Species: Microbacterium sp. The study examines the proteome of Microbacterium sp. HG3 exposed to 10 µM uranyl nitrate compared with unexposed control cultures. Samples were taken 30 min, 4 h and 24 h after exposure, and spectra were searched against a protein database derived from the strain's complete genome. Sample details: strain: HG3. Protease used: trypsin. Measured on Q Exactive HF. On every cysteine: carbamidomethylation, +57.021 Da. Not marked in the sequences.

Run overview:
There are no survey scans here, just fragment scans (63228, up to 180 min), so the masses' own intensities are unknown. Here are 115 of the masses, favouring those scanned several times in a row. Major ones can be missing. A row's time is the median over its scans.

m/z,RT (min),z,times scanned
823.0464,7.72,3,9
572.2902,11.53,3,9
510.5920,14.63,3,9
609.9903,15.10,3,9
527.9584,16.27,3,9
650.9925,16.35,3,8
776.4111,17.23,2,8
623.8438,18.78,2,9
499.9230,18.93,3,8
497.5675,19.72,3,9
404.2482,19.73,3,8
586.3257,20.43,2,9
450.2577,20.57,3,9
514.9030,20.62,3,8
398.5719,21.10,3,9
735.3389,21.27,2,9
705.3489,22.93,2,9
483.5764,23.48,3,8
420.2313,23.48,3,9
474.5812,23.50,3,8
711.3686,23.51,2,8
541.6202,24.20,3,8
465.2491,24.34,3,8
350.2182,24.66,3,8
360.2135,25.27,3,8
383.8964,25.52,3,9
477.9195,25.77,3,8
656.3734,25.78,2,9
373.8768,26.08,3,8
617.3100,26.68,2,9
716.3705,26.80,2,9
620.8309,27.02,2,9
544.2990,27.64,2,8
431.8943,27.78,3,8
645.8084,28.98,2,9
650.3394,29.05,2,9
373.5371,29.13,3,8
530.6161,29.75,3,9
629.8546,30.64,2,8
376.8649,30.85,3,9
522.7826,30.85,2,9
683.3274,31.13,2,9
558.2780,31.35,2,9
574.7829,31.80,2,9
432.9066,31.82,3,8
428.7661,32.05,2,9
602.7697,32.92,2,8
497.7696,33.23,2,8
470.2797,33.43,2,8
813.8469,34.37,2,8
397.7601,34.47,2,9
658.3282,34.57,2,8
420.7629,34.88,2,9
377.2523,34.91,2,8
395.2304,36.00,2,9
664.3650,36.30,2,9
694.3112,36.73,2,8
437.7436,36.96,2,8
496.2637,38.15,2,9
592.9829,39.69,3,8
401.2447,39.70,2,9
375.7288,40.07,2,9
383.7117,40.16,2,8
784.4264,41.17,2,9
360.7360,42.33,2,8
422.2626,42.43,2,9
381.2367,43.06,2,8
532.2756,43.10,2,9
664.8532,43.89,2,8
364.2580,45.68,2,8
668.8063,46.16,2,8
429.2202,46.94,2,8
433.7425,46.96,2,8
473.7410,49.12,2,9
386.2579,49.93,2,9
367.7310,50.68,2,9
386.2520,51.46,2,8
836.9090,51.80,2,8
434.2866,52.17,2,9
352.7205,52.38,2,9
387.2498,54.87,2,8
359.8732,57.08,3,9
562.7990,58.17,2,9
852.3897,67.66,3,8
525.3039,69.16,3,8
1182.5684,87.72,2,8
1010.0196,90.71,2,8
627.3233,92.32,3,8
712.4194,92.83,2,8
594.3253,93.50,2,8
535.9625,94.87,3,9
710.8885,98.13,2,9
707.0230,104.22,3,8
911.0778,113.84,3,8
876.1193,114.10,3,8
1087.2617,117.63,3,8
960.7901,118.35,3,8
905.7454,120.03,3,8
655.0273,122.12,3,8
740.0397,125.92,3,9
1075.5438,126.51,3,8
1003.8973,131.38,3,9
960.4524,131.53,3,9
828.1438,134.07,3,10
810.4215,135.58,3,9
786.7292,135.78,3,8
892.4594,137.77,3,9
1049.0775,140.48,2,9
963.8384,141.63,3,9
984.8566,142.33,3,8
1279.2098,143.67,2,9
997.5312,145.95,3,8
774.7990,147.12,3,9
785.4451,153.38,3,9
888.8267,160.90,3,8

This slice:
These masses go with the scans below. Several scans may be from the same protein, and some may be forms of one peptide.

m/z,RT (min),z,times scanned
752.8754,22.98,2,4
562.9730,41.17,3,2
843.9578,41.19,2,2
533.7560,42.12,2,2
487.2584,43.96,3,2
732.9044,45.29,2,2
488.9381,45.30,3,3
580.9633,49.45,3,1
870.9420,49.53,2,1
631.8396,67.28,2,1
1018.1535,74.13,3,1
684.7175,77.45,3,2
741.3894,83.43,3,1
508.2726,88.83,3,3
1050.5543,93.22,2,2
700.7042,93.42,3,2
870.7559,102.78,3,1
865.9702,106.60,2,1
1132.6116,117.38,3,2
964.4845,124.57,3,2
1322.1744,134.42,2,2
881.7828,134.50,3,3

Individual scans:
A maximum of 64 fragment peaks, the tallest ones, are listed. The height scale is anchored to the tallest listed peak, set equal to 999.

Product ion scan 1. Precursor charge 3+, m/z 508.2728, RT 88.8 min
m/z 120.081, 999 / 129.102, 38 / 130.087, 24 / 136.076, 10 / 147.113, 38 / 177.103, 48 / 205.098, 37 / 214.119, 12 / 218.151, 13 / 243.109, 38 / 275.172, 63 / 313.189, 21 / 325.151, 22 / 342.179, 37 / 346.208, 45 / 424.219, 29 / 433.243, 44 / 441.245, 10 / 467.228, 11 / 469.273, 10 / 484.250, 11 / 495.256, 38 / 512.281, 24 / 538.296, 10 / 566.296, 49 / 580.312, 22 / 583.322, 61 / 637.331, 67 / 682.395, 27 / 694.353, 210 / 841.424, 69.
Possible peptides:
  QNVVAAVFGGFSAGAK (confidence 99%)
Identified fragments: 120.081 [imm. F]; 694.353 [y8]; 841.424 [y9]; 637.331 [y7]; 275.172 [y3]; 583.322 [b6]; 566.296 [b6-NH3]; 177.103 [int. FG-CO]; 346.208 [y4]; 433.243 [y5]; 495.256 [b5-NH3]; 243.109 [b2]; 147.113 [y1]; 129.102 [y1-H2O]; 342.179 [b3]; 205.098 [int. FG]; 424.219 [b4-NH3]; 682.395 [b7]; 512.281 [b5]; 130.087 [y1-NH3]; 580.312 [y6]; 325.151 [b3-NH3]; 313.189 [int. NVV]; 218.151 [y2]; 214.119 [int. NV]; 441.245 [b4]

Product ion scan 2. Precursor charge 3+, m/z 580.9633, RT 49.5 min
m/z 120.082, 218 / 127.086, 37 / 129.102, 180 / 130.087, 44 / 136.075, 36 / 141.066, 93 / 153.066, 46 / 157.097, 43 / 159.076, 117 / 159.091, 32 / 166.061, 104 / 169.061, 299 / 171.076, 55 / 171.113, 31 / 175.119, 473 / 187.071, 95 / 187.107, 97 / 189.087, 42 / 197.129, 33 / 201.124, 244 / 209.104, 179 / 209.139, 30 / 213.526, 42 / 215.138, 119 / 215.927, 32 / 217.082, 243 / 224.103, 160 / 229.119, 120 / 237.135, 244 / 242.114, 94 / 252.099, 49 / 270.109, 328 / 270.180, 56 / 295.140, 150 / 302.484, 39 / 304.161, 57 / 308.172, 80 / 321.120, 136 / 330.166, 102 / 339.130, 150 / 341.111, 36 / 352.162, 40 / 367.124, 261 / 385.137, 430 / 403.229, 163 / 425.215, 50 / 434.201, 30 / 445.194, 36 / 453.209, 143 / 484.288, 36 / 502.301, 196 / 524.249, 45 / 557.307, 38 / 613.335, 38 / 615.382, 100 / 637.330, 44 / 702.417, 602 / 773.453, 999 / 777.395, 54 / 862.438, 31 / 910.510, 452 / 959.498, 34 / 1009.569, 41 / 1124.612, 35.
Possible peptides:
  EGTDLTDVHASIVVER (confidence 99%)
Source protein: GTPase Era (era, A0AAD4A0A9, Microbacterium maritypicum)
Identified fragments: 773.453 [y7]; 702.417 [y6]; 175.119 [y1]; 910.510 [y8]; 385.137 [b4-H2O]; 270.109 [b3-H2O]; 169.061 [b2-H2O]; 201.124 [int. SI]; 237.135 [int. VH]; 217.082 [int. TD]; 502.301 [y4]; 209.104 [int. HA]; 403.229 [y3]; 453.209 [int. TDVH]; 229.119 [int. DL]; 215.138 [int. LT]; 159.076 [a2]; 330.166 [int. TDL]; 615.382 [y5]; 187.071 [b2]; 308.172 [int. VHA]; 304.161 [y2]; 189.087 [int. TD-CO]; 1009.569 [y9]; 352.162 [int. DVH]; 613.335 [y11++]; 484.288 [y4-H2O]; 445.194 [int. DLTD]; 1124.612 [y10]; 197.129 [int. LT-H2O]; 209.139 [int. VH-CO]

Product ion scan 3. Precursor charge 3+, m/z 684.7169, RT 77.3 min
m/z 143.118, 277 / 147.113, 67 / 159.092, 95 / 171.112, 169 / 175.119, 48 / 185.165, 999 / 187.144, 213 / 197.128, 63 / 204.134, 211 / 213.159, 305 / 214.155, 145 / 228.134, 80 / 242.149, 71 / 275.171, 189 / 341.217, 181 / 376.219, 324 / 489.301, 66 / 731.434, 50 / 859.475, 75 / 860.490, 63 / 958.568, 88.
Possible peptides:
  LVQITTDHSVVQELITAGK (confidence 99%)
Source protein: Serine/threonine protein phosphatase (MLI01_13900, A0A4Y4B3U9, Microbacterium maritypicum)
Identified fragments: 185.165 [a2]; 376.219 [y4]; 213.159 [b2]; 204.134 [y2]; 275.171 [y3]; 341.217 [b3]; 214.155 [int. QI-CO]; 228.134 [int. VQ]; 242.149 [int. QI]; 147.113 [y1]; 489.301 [y5]; 731.434 [y7]

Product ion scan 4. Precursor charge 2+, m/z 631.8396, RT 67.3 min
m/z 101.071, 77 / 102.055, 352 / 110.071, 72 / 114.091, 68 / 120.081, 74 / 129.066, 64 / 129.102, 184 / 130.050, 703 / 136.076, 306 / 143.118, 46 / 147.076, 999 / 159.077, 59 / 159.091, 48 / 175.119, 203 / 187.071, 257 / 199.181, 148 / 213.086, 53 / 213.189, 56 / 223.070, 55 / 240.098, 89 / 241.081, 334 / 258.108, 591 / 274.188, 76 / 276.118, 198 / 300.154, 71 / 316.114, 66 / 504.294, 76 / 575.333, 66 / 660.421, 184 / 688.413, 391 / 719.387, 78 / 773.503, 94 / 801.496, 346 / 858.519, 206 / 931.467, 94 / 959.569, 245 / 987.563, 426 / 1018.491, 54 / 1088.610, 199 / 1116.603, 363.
Possible peptides:
  FRVTAILGEEQ (confidence 99%)
Source protein: Asp-tRNA(Asn)/Glu-tRNA(Gln) amidotransferase subunit GatC (gatC, A0ACD4B1B5, Microbacterium maritypicum)
Identified fragments: 147.076 [y1]; 130.050 [y1-NH3]; 258.108 [y2-H2O]; 987.563 [b9]; 688.413 [b6]; 1116.603 [b10]; 102.055 [imm. E]; 801.496 [b7]; 187.071 [int. GE]; 959.569 [a9]; 858.519 [b8]; 1088.610 [a10]; 276.118 [y2]; 660.421 [a6]; 773.503 [a7]; 101.071 [imm. Q]; 504.294 [b4]; 120.081 [imm. F]; 300.154 [int. LGE]; 575.333 [b5]; 316.114 [int. GEE]; 129.066 [y1-H2O]; 159.077 [int. GE-CO]

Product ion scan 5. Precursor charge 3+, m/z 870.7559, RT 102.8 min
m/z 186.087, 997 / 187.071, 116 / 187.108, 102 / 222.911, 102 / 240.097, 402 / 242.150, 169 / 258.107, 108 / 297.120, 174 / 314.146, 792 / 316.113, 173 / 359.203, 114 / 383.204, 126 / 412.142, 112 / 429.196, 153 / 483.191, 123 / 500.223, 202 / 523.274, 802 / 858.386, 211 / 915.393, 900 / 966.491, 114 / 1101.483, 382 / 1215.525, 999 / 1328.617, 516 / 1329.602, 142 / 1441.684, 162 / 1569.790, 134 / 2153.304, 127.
Possible peptides:
  GQQWIADELQLINWGGYDGGPHR (confidence 90%)
Identified fragments: 1215.525 [y11]; 186.087 [b2]; 915.393 [y9]; 523.274 [y5]; 314.146 [b3]; 1328.617 [y12]; 1101.483 [y10]; 858.386 [y8]; 500.223 [b4]; 297.120 [b3-NH3]; 316.113 [int. ADE]; 242.150 [int. LQ]; 1441.684 [y13]; 429.196 [int. IADE]; 483.191 [b4-NH3]; 187.071 [int. AD]

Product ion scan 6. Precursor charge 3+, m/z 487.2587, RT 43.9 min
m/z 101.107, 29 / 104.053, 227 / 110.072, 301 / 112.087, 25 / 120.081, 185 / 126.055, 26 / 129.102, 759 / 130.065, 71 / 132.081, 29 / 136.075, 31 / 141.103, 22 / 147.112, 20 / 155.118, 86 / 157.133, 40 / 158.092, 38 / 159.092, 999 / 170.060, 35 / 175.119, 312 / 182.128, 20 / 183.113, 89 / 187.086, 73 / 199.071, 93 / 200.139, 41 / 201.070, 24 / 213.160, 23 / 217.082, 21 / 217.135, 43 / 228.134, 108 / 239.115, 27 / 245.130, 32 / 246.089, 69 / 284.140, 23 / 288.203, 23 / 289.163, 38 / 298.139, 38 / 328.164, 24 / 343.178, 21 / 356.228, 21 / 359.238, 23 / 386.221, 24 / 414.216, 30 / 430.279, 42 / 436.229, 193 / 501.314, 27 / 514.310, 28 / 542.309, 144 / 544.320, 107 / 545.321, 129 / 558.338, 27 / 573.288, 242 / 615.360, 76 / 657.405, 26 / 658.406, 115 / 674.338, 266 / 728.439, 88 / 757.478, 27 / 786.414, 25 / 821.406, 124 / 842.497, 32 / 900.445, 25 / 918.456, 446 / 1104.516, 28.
Possible peptides:
  KAGVWPFTHFNR (confidence 99%)
Identified fragments: 159.092 [imm. W]; 918.456 [y7]; 175.119 [y1]; 110.072 [imm. H]; 674.338 [y5]; 573.288 [y4]; 436.229 [y3]; 120.081 [b3-H2O++]; 542.309 [b5]; 821.406 [y6]; 228.134 [int. AGV]; 183.113 [b2-NH3]; 217.135 [int. PF-CO]; 200.139 [b2]; 158.092 [y1-NH3]; 289.163 [y2]; 245.130 [int. PF]; 414.216 [int. AGVW]; 101.107 [a1]; 514.310 [a5]; 239.115 [int. TH]; 900.445 [y7-H2O]; 112.087 [imm. R-NH3]; 284.140 [int. WP]; 356.228 [b4]; 343.178 [int. GVW]; 182.128 [b2-H2O]

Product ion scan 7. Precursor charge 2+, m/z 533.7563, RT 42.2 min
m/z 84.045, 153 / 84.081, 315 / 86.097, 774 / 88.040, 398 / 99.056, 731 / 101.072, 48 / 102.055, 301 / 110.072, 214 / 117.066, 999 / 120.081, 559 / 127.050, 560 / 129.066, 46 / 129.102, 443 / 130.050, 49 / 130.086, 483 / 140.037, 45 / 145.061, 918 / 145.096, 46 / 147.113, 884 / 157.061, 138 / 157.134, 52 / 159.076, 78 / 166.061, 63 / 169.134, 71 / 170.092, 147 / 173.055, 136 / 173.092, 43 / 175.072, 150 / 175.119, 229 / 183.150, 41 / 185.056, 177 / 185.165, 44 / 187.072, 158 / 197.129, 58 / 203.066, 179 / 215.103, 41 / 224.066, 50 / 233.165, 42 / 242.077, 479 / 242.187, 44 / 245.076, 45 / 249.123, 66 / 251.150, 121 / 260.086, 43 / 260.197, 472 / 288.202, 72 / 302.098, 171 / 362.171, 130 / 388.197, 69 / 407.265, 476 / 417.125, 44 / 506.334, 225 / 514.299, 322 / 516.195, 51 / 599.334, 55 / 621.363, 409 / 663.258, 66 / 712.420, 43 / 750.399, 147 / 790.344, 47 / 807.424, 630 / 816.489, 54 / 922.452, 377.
Possible peptides:
  GSDGEDVFLK (confidence 99%)
Identified fragments: 117.066 [a2]; 145.061 [b2]; 147.113 [y1]; 86.097 [imm. L/I]; 807.424 [y7]; 127.050 [b2-H2O]; 120.081 [imm. F]; 130.086 [y1-NH3]; 242.077 [b3-H2O]; 407.265 [y3]; 260.197 [y2]; 129.102 [y1-H2O]; 621.363 [y5]; 88.040 [imm. D]; 922.452 [y8]; 84.081 [imm. K-NH3]; 102.055 [imm. E]; 506.334 [y4]; 203.066 [int. SD]; 185.056 [int. SD-H2O]; 302.098 [int. DGE]; 187.072 [int. GE]; 84.045 [imm. E-H2O]; 175.072 [int. SD-CO]; 750.399 [y6]; 173.055 [int. DG]; 362.171 [int. DVF]; 159.076 [int. GE-CO]; 245.076 [int. ED]; 417.125 [int. DGED]; 242.187 [y2-H2O]; 260.086 [b3]; 215.103 [int. DV]

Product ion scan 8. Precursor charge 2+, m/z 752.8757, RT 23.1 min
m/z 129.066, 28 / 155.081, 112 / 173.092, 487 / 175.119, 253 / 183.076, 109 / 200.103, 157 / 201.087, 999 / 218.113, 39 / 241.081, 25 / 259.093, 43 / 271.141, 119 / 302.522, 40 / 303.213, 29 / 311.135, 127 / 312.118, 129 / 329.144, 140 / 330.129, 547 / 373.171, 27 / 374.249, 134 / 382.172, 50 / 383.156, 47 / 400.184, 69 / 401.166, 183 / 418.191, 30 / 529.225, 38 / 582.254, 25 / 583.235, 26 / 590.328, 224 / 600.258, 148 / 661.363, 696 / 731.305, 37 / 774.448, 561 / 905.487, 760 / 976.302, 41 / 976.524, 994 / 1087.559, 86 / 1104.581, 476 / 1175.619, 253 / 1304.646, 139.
Possible peptides:
  AEEAQAMIASEAKR (confidence 99%)
Identified fragments: 201.087 [b2]; 976.524 [y9]; 905.487 [y8]; 661.363 [y6]; 774.448 [y7]; 330.129 [b3]; 173.092 [a2]; 1104.581 [y10]; 1175.619 [y11]; 175.119 [y1]; 590.328 [y5]; 401.166 [b4]; 200.103 [int. AQ]; 600.258 [b6]; 329.144 [int. EAQ]; 374.249 [y3]; 312.118 [b3-H2O]; 311.135 [int. EAQ-H2O]; 271.141 [int. AQA]; 183.076 [b2-H2O]; 1087.559 [y10-NH3]; 400.184 [int. EAQA]; 383.156 [b4-H2O]; 259.093 [int. EE]; 529.225 [b5]; 731.305 [b7]; 303.213 [y2]; 373.171 [a4]; 583.235 [b6-NH3]; 241.081 [int. EE-H2O]; 582.254 [b6-H2O]

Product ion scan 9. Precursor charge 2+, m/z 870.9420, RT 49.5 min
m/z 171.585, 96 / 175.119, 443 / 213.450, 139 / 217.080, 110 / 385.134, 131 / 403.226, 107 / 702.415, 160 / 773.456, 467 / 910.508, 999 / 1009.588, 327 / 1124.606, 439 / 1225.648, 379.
Same neutral mass as scan 2, in a different charge state and at about the same time. Recurring here: that scan's y1, y3, y6, y7, y8, y9 and y10.
Possible peptides:
  EGTDLTDVHASIVVER (confidence 99%)
Source protein: GTPase Era (era, A0AAD4A0A9, Microbacterium maritypicum)
Identified fragments: 910.508 [y8]; 773.456 [y7]; 175.119 [y1]; 1124.606 [y10]; 1225.648 [y11]; 1009.588 [y9]; 702.415 [y6]; 385.134 [b4-H2O]; 217.080 [int. TD]; 403.226 [y3]

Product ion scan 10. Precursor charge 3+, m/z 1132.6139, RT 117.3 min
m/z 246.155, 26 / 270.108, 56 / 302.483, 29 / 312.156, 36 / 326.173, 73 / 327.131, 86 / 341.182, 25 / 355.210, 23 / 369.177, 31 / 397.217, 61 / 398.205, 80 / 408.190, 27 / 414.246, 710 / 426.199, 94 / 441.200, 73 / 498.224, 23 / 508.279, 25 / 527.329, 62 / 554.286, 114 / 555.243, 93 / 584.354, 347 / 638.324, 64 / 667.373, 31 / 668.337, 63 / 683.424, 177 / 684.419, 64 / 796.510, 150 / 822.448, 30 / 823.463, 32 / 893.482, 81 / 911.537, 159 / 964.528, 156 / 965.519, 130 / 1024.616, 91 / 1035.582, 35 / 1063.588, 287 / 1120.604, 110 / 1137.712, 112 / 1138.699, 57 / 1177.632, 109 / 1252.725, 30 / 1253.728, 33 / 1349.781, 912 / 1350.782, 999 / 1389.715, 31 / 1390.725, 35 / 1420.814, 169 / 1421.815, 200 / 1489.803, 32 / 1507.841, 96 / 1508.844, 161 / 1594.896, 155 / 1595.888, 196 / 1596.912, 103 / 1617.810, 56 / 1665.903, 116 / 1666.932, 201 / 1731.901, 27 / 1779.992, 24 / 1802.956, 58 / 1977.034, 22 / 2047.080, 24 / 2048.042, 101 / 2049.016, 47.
Possible peptides:
  TPRPADLAAAVGGPDVEIASSAPDLLDIVGLPAAR (confidence 99%)
Identified fragments: 1350.782 [y13 iso1]; 1349.781 [y13]; 414.246 [y4]; 584.354 [y6]; 1063.588 [b11]; 1421.815 [y14 iso1]; 1595.888 [y16 iso1]; 683.424 [y7]; 1420.814 [y14]; 1508.844 [y15 iso1]; 911.537 [y9]; 964.528 [b10]; 1594.896 [y16]; 796.510 [y8]; 1665.903 [y17]; 554.286 [int. PDVEI]; 1137.712 [y11]; 1120.604 [b12]; 1177.632 [b13]; 1507.841 [y15]; 1024.616 [y10]; 327.131 [int. GGPD]; 893.482 [b9]; 441.200 [int. PDVE]; 326.173 [int. PDL]; 638.324 [b6]; 527.329 [y5]; 397.217 [y4-NH3]; 270.108 [int. GPD]; 1617.810 [b17]; 312.156 [int. PDV]; 1390.725 [b15 iso1]; 1253.728 [y12 iso1]; 1389.715 [b15]; 369.177 [int. GPDV]; 822.448 [b8]; 1252.725 [y12]; 246.155 [y2]; 2047.080 [b22]; 355.210 [b3]

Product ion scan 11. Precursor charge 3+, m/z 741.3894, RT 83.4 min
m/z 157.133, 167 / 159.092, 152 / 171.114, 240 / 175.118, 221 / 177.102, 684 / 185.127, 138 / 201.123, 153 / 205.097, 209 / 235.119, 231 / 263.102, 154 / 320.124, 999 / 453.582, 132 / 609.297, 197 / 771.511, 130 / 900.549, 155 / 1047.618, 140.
Possible peptides:
  GFDLFPHSHHFEVVALLTR (confidence 90%)
Source protein: Methyltransferase (PWF71_05640, A0AAJ6AQS0, Microbacterium maritypicum)
Identified fragments: 320.124 [b3]; 177.102 [a2]; 171.114 [int. VA]; 235.119 [int. PH]; 175.118 [y1]; 205.097 [b2]; 157.133 [int. AL-CO]; 900.549 [y8]; 263.102 [int. FD]; 1047.618 [y9]; 185.127 [int. AL]; 771.511 [y7]

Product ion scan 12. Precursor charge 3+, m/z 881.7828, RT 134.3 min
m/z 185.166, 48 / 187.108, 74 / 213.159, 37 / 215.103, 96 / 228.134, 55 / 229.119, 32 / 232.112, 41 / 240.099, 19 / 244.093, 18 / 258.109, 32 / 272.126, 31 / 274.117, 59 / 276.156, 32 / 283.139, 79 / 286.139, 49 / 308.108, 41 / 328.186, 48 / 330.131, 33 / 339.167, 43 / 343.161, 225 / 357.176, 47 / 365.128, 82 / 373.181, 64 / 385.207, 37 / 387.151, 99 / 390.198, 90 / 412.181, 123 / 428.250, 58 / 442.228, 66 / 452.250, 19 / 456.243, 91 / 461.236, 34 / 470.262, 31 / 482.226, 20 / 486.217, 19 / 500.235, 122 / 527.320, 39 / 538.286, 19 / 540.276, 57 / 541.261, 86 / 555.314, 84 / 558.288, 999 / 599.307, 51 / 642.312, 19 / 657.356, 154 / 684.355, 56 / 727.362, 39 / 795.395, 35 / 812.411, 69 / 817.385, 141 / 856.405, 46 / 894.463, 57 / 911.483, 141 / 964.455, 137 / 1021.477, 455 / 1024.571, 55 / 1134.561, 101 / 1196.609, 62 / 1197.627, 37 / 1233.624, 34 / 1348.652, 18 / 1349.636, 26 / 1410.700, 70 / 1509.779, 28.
Possible peptides:
  LNDLVEQVLGDVDVIGFCVPANEK (confidence 99%)
Source protein: GTPase Era (era, A0AAD4A0A9, Microbacterium maritypicum)
Identified fragments: 558.288 [y5]; 1021.477 [y9]; 343.161 [b3]; 657.356 [y6]; 911.483 [b8]; 817.385 [y7]; 964.455 [y8]; 412.181 [int. PANE]; 1134.561 [y10]; 387.151 [int. GDVD]; 215.103 [int. DV]; 456.243 [b4]; 390.198 [y3]; 541.261 [y5-NH3]; 555.314 [b5]; 365.128 [int. GFC]; 283.139 [int. PAN]; 187.108 [int. DV-CO]; 1410.700 [b13]; 812.411 [b7]; 442.228 [int. NDLV]; 1196.609 [b11]; 428.250 [a4]; 540.276 [y5-H2O]; 894.463 [b8-NH3]; 684.355 [b6]; 228.134 [b2]; 1024.571 [b9]; 286.139 [int. LGD]; 185.166 [int. LV-CO]; 328.186 [int. DLV]; 357.176 [int. VEQ]; 339.167 [int. VEQ-H2O]; 308.108 [int. FC]; 527.320 [a5]; 385.207 [int. VLGD]; 213.159 [int. LV]; 795.395 [b7-NH3]; 461.236 [y4]; 1233.624 [y11]; 330.131 [int. DVD]; 229.119 [int. DL]; 258.109 [int. EQ]; 276.156 [y2]; 272.126 [int. GDV]; 470.262 [int. LVEQ]; 1509.779 [b14]; 240.099 [int. EQ-H2O]; 538.286 [b5-NH3]; 244.093 [int. NE]; 1348.652 [y12]

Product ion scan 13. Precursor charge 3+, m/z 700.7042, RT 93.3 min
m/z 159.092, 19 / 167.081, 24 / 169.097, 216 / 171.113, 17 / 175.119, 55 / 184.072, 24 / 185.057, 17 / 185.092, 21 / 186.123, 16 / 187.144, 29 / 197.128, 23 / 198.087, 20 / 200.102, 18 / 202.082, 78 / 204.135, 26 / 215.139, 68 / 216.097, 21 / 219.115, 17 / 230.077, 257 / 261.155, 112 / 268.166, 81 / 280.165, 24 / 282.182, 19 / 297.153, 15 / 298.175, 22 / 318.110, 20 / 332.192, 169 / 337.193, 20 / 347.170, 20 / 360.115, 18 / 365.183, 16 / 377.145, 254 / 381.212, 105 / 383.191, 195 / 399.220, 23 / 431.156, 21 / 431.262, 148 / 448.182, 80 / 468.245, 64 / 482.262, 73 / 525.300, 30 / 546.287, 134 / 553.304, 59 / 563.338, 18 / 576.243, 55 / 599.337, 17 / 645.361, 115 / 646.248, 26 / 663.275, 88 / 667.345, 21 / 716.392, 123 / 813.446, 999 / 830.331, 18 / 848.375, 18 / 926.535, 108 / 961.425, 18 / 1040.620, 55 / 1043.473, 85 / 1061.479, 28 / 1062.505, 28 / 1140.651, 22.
Possible peptides:
  NDFAQSPSLTLLPAVDVAGGK (confidence 99%)
Source protein: 1-(5-phosphoribosyl)-5-[(5-phosphoribosylamino)methylideneamino] imidazole-4-carboxamide isomerase (hisA, A0A4Y4B3E9, Microbacterium maritypicum)
Identified fragments: 813.446 [y9]; 230.077 [b2]; 377.145 [b3]; 169.097 [int. PA]; 383.191 [int. PAVD]; 332.192 [y4]; 431.262 [y5]; 546.287 [y6]; 716.392 [y8]; 645.361 [y7]; 261.155 [y3]; 926.535 [y10]; 663.275 [b6]; 1043.473 [b10-H2O]; 268.166 [int. PAV]; 448.182 [b4]; 202.082 [a2]; 482.262 [int. PAVDV]; 215.139 [int. LT]; 576.243 [b5]; 187.144 [int. LT-CO]; 1061.479 [b10]; 646.248 [b6-NH3]; 204.135 [y2]; 280.165 [int. PSL-H2O]; 167.081 [int. SP-H2O]; 399.220 [int. PSLT]; 197.128 [int. LT-H2O]; 1140.651 [y12]; 298.175 [int. PSL]; 185.092 [int. SP]; 216.097 [int. QS]; 431.156 [b4-NH3]; 198.087 [int. QS-H2O]; 347.170 [int. FAQ]; 282.182 [int. LPA]; 830.331 [b8-NH3]; 360.115 [b3-NH3]; 200.102 [int. AQ]; 171.113 [int. AV]; 219.115 [int. FA]; 186.123 [y2-H2O]

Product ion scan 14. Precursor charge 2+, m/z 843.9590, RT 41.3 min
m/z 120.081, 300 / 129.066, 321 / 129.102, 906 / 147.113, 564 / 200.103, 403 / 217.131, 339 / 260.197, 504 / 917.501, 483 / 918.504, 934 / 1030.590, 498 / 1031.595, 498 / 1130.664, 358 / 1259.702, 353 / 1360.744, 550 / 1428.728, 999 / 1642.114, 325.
Possible peptides:
  AGAQTEVLSIRDGEIK (confidence 90%)
Identified fragments: 129.102 [y1-H2O]; 147.113 [y1]; 260.197 [y2]; 1031.595 [y9 iso1]; 1030.590 [y9]; 917.501 [y8]; 200.103 [b3]; 129.066 [b2]

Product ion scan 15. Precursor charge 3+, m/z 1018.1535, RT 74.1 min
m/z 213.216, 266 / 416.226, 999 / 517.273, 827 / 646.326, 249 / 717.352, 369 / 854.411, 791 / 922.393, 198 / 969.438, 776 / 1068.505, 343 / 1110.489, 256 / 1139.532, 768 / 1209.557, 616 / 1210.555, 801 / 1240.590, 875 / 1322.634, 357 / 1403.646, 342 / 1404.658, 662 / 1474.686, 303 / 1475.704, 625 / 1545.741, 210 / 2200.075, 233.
Possible peptides:
  AREWSEYSTVINAAAYTAVDHAETPSGR (confidence 99%)
Identified fragments: 416.226 [y4]; 1240.590 [y12]; 517.273 [y5]; 1210.555 [b10 iso1]; 854.411 [y8]; 969.438 [y9]; 1139.532 [y11]; 1404.658 [y26-NH3++]; 1209.557 [b10]; 717.352 [y7]; 1322.634 [b11]; 1068.505 [y10]; 1403.646 [y13]; 1474.686 [y14]; 1110.489 [b9]; 646.326 [y6]; 1545.741 [y15]; 922.393 [b7]

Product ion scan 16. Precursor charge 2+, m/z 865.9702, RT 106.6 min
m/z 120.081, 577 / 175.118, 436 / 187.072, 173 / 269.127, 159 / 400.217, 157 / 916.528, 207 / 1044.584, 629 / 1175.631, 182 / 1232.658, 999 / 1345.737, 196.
Possible peptides:
  GAVSALGMGAIETVWLR (confidence 90%)
Identified fragments: 1232.658 [y11]; 1044.584 [y9]; 175.118 [y1]; 916.528 [y7]; 1345.737 [y12]; 1175.631 [y10]

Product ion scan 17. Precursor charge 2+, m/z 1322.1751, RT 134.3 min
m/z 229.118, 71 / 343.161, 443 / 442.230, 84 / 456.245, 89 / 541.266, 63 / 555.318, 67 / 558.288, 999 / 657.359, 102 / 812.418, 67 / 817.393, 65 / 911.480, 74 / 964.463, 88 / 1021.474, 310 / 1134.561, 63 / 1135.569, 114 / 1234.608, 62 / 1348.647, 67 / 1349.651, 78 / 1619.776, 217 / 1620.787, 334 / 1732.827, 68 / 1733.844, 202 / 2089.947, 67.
The same neutral mass as scan 12, in a different charge state and at about the same time. Recurring here: that scan's b8, y5, y6, y7, y8, y9, y10 and y12.
Possible peptides:
  LNDLVEQVLGDVDVIGFCVPANEK (confidence 99%)
Source protein: GTPase Era (era, A0AAD4A0A9, Microbacterium maritypicum)
Identified fragments: 558.288 [y5]; 343.161 [b3]; 1620.787 [y15 iso1]; 1021.474 [y9]; 1619.776 [y15]; 657.359 [y6]; 456.245 [b4]; 964.463 [y8]; 442.230 [int. NDLV]; 1349.651 [y12 iso1]; 911.480 [b8]; 229.118 [int. DL]; 1732.827 [y16]; 555.318 [b5]; 812.418 [b7]; 1348.647 [y12]; 817.393 [y7]; 541.266 [y5-NH3]; 1134.561 [y10]

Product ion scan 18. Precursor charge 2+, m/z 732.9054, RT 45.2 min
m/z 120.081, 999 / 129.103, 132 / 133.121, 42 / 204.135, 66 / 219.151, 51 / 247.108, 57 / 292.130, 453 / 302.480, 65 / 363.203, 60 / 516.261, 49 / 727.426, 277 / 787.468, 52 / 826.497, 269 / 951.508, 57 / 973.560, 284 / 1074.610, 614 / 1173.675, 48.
Possible peptides:
  SGFVTFVGRPNVGK (confidence 99%)
Source protein: GTPase Era (era, A0AAD4A0A9, Microbacterium maritypicum)
Identified fragments: 120.081 [imm. F]; 1074.610 [y10]; 292.130 [b3]; 973.560 [y9]; 727.426 [y7]; 826.497 [y8]; 129.103 [y1-H2O]; 204.135 [y2]; 951.508 [b9]; 1173.675 [y11]

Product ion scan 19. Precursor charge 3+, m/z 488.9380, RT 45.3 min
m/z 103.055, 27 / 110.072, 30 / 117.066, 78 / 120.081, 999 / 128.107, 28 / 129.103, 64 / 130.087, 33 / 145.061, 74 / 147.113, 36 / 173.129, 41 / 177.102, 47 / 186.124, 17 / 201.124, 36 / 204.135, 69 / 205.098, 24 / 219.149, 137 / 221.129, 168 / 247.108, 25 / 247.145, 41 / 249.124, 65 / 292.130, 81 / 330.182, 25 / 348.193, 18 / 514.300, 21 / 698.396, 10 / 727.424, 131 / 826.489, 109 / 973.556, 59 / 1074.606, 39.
Same neutral mass as scan 18, at another charge and at about the same time. Shared peaks include that scan's b3, y2, y7, y8, y9 and y10.
Possible peptides:
  SGFVTFVGRPNVGK (confidence 99%)
Source protein: GTPase Era (era, A0AAD4A0A9, Microbacterium maritypicum)
Identified fragments: 120.081 [imm. F]; 221.129 [int. TF-CO]; 219.149 [int. FV-CO]; 727.424 [y7]; 826.489 [y8]; 292.130 [b3]; 117.066 [a2]; 145.061 [b2]; 204.135 [y2]; 249.124 [int. TF]; 129.103 [y1-H2O]; 973.556 [y9]; 177.102 [int. GF-CO]; 173.129 [int. VT-CO]; 247.145 [int. FV]; 1074.606 [y10]; 147.113 [y1]; 201.124 [int. VT]; 130.087 [y1-NH3]; 330.182 [int. FVT-H2O]; 205.098 [int. GF]; 514.300 [y5]; 348.193 [int. FVT]; 186.124 [y2-H2O]

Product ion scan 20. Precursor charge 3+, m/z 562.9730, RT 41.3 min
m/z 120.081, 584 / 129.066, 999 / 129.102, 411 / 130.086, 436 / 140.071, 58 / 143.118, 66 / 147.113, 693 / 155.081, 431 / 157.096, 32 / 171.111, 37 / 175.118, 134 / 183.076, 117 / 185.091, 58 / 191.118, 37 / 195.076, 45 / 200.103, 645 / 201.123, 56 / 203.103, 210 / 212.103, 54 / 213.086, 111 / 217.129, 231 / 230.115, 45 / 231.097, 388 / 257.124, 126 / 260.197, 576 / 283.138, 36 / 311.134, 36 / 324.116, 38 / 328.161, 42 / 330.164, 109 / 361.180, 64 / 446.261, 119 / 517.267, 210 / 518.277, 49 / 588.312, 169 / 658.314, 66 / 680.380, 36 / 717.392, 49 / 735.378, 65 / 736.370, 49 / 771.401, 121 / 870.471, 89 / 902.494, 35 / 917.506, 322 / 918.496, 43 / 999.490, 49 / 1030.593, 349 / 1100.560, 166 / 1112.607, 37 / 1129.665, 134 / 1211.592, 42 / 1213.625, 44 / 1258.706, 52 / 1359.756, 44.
The same neutral mass as scan 14, in a different charge state and at about the same time. Shared peaks include that scan's b2, b3, y1, y2, y8 and y9.
Possible peptides:
  AGAQTEVLSIRDGEIK (confidence 99%)
Identified fragments: 129.066 [b2]; 147.113 [y1]; 200.103 [b3]; 260.197 [y2]; 130.086 [y1-NH3]; 129.102 [y1-H2O]; 231.097 [int. TE]; 1030.593 [y9]; 917.506 [y8]; 203.103 [int. TE-CO]; 1129.665 [y10]; 257.124 [int. GAQ]; 446.261 [y4]; 213.086 [int. TE-H2O]; 330.164 [int. TEV]; 201.123 [int. LS]; 212.103 [int. QT-H2O]; 1258.706 [y11]; 717.392 [y6]; 230.115 [int. QT]; 1359.756 [y12]; 328.161 [b4]; 680.380 [y12++]; 311.134 [b4-NH3]

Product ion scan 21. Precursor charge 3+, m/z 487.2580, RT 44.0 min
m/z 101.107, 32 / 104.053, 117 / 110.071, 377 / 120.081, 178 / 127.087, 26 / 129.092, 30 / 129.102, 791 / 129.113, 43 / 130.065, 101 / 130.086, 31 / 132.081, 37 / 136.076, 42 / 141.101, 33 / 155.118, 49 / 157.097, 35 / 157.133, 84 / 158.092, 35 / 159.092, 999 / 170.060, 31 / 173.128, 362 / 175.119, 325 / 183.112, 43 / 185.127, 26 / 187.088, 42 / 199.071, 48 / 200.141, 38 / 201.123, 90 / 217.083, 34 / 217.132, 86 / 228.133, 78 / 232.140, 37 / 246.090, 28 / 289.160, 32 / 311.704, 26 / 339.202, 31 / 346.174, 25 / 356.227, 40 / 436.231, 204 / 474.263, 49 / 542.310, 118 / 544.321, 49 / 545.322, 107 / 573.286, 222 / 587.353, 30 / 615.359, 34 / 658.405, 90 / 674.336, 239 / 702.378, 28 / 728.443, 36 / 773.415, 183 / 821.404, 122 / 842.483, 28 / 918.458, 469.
Same precursor as scan 6 and at about the same time. Shared peaks include scan 6's b5, y1, y2, y3, y4, y5, y6 and y7.
Possible peptides:
  KAGVWPFTHFNR (confidence 99%)
Identified fragments: 159.092 [imm. W]; 129.102 [int. GV-CO]; 918.458 [y7]; 110.071 [imm. H]; 175.119 [y1]; 674.336 [y5]; 573.286 [y4]; 436.231 [y3]; 120.081 [b3-H2O++]; 821.404 [y6]; 542.310 [b5]; 228.133 [int. AGV]; 129.113 [imm. R]; 183.112 [b2-NH3]; 356.227 [b4]; 200.141 [b2]; 158.092 [y1-NH3]; 157.097 [int. GV]; 289.160 [y2]; 101.107 [a1]; 339.202 [b4-NH3]; 346.174 [int. PFT]

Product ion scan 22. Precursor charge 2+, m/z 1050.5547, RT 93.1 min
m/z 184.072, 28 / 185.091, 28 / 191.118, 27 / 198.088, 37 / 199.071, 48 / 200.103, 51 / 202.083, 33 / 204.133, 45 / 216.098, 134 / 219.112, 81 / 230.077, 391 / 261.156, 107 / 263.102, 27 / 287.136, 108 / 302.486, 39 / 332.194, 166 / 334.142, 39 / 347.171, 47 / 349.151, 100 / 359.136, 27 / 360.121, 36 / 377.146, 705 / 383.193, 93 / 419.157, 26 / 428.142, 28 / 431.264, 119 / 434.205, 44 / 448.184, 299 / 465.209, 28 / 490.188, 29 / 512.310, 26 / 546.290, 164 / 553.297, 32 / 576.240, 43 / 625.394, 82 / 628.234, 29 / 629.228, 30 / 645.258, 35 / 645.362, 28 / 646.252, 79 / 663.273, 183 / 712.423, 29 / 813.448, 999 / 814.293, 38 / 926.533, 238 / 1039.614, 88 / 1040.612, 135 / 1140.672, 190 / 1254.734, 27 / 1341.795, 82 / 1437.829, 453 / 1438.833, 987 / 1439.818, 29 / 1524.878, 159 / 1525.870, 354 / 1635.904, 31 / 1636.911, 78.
Same neutral mass as scan 13, in a different charge state and at about the same time. Recurring here: scan 13's y3, y4, y5, y6, y7, y9, y10 and y12.
Possible peptides:
  NDFAQSPSLTLLPAVDVAGGK (confidence 99%)
Source protein: 1-(5-phosphoribosyl)-5-[(5-phosphoribosylamino)methylideneamino] imidazole-4-carboxamide isomerase (hisA, A0A4Y4B3E9, Microbacterium maritypicum)
Identified fragments: 813.448 [y9]; 377.146 [b3]; 1437.829 [y15]; 230.077 [b2]; 448.184 [b4]; 926.533 [y10]; 1140.672 [y12]; 663.273 [b6]; 332.194 [y4]; 546.290 [y6]; 1524.878 [y16]; 216.098 [int. QS]; 431.264 [y5]; 287.136 [int. AQS]; 261.156 [y3]; 349.151 [a3]; 383.193 [int. PAVD]; 1039.614 [y11]; 625.394 [int. PSLTLL]; 219.112 [int. FA]; 646.252 [b6-NH3]; 200.103 [int. AQ]; 347.171 [int. FAQ]; 204.133 [y2]; 434.205 [int. FAQS]; 576.240 [b5]; 334.142 [int. DFA]; 198.088 [int. QS-H2O]; 360.121 [b3-NH3]; 645.258 [b6-H2O]; 202.083 [a2]; 553.297 [int. PAVDVA]; 1635.904 [y17-NH3]; 185.091 [int. SP]; 645.362 [y7]; 191.118 [int. FA-CO]; 263.102 [int. DF]; 359.136 [b3-H2O]; 512.310 [int. PSLTL]

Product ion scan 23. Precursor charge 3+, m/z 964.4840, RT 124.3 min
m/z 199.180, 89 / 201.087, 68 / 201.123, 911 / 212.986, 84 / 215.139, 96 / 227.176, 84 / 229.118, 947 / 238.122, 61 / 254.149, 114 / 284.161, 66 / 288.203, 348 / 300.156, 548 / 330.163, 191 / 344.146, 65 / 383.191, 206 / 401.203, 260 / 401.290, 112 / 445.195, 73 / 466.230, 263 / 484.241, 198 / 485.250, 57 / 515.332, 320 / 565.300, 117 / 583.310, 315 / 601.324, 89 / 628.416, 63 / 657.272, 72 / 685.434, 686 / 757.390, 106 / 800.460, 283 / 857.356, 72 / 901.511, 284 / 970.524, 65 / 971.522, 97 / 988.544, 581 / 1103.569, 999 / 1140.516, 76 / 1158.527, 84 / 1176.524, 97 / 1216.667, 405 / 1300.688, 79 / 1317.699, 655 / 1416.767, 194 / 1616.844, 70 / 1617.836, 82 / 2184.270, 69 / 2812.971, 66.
Possible peptides:
  DLATTVTETDEVEAVTIDSTDGLNILR (confidence 99%)
Identified fragments: 1103.569 [y10]; 229.118 [b2]; 201.123 [a2]; 685.434 [y6]; 1317.699 [y12]; 988.544 [y9]; 300.156 [b3]; 1216.667 [y11]; 288.203 [y2]; 515.332 [y4]; 583.310 [b6-H2O]; 901.511 [y8]; 800.460 [y7]; 401.203 [b4]; 383.191 [b4-H2O]; 484.241 [b5-H2O]; 1416.767 [y13]; 330.163 [int. VTE]; 401.290 [y3]; 971.522 [y9-NH3]; 1176.524 [b11]; 215.139 [int. TI]; 601.324 [b6]; 199.180 [int. IL-CO]; 227.176 [int. IL]; 1158.527 [b11-H2O]; 1617.836 [y15 iso1]; 1300.688 [y12-NH3]; 445.195 [int. TDEV]; 1616.844 [y15]; 201.087 [int. EA]; 970.524 [y9-H2O]; 344.146 [int. DEV]; 628.416 [y5]

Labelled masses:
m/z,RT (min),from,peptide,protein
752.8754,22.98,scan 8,AEEAQAMIASEAKR,-
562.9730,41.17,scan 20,AGAQTEVLSIRDGEIK,-
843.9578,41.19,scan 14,AGAQTEVLSIRDGEIK,-
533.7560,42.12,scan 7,GSDGEDVFLK,-
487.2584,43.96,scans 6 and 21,KAGVWPFTHFNR,-
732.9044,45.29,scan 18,SGFVTFVGRPNVGK,era
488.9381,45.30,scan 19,SGFVTFVGRPNVGK,era
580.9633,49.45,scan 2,EGTDLTDVHASIVVER,era
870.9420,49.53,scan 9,EGTDLTDVHASIVVER,era
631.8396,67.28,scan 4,FRVTAILGEEQ,gatC
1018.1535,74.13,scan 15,AREWSEYSTVINAAAYTAVDHAETPSGR,-
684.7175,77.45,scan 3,LVQITTDHSVVQELITAGK,Serine/threonine protein phosphatase (A0A4Y4B3U9)
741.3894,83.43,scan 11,GFDLFPHSHHFEVVALLTR,Methyltransferase (A0AAJ6AQS0)
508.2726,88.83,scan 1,QNVVAAVFGGFSAGAK,-
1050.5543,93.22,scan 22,NDFAQSPSLTLLPAVDVAGGK,hisA
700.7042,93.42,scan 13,NDFAQSPSLTLLPAVDVAGGK,hisA
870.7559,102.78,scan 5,GQQWIADELQLINWGGYDGGPHR,-
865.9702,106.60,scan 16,GAVSALGMGAIETVWLR,-
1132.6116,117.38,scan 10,TPRPADLAAAVGGPDVEIASSAPDLLDIVGLPAAR,-
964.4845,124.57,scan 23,DLATTVTETDEVEAVTIDSTDGLNILR,-
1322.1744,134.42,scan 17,LNDLVEQVLGDVDVIGFCVPANEK,era
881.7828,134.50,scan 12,LNDLVEQVLGDVDVIGFCVPANEK,era

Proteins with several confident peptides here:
- Scans 2, 9, 12, 17, 18 and 19: 3 peptides of GTPase Era (era, A0AAD4A0A9, Microbacterium maritypicum). These scans cover residues 13-26, 82-105 and 231-246 of its 304 residues.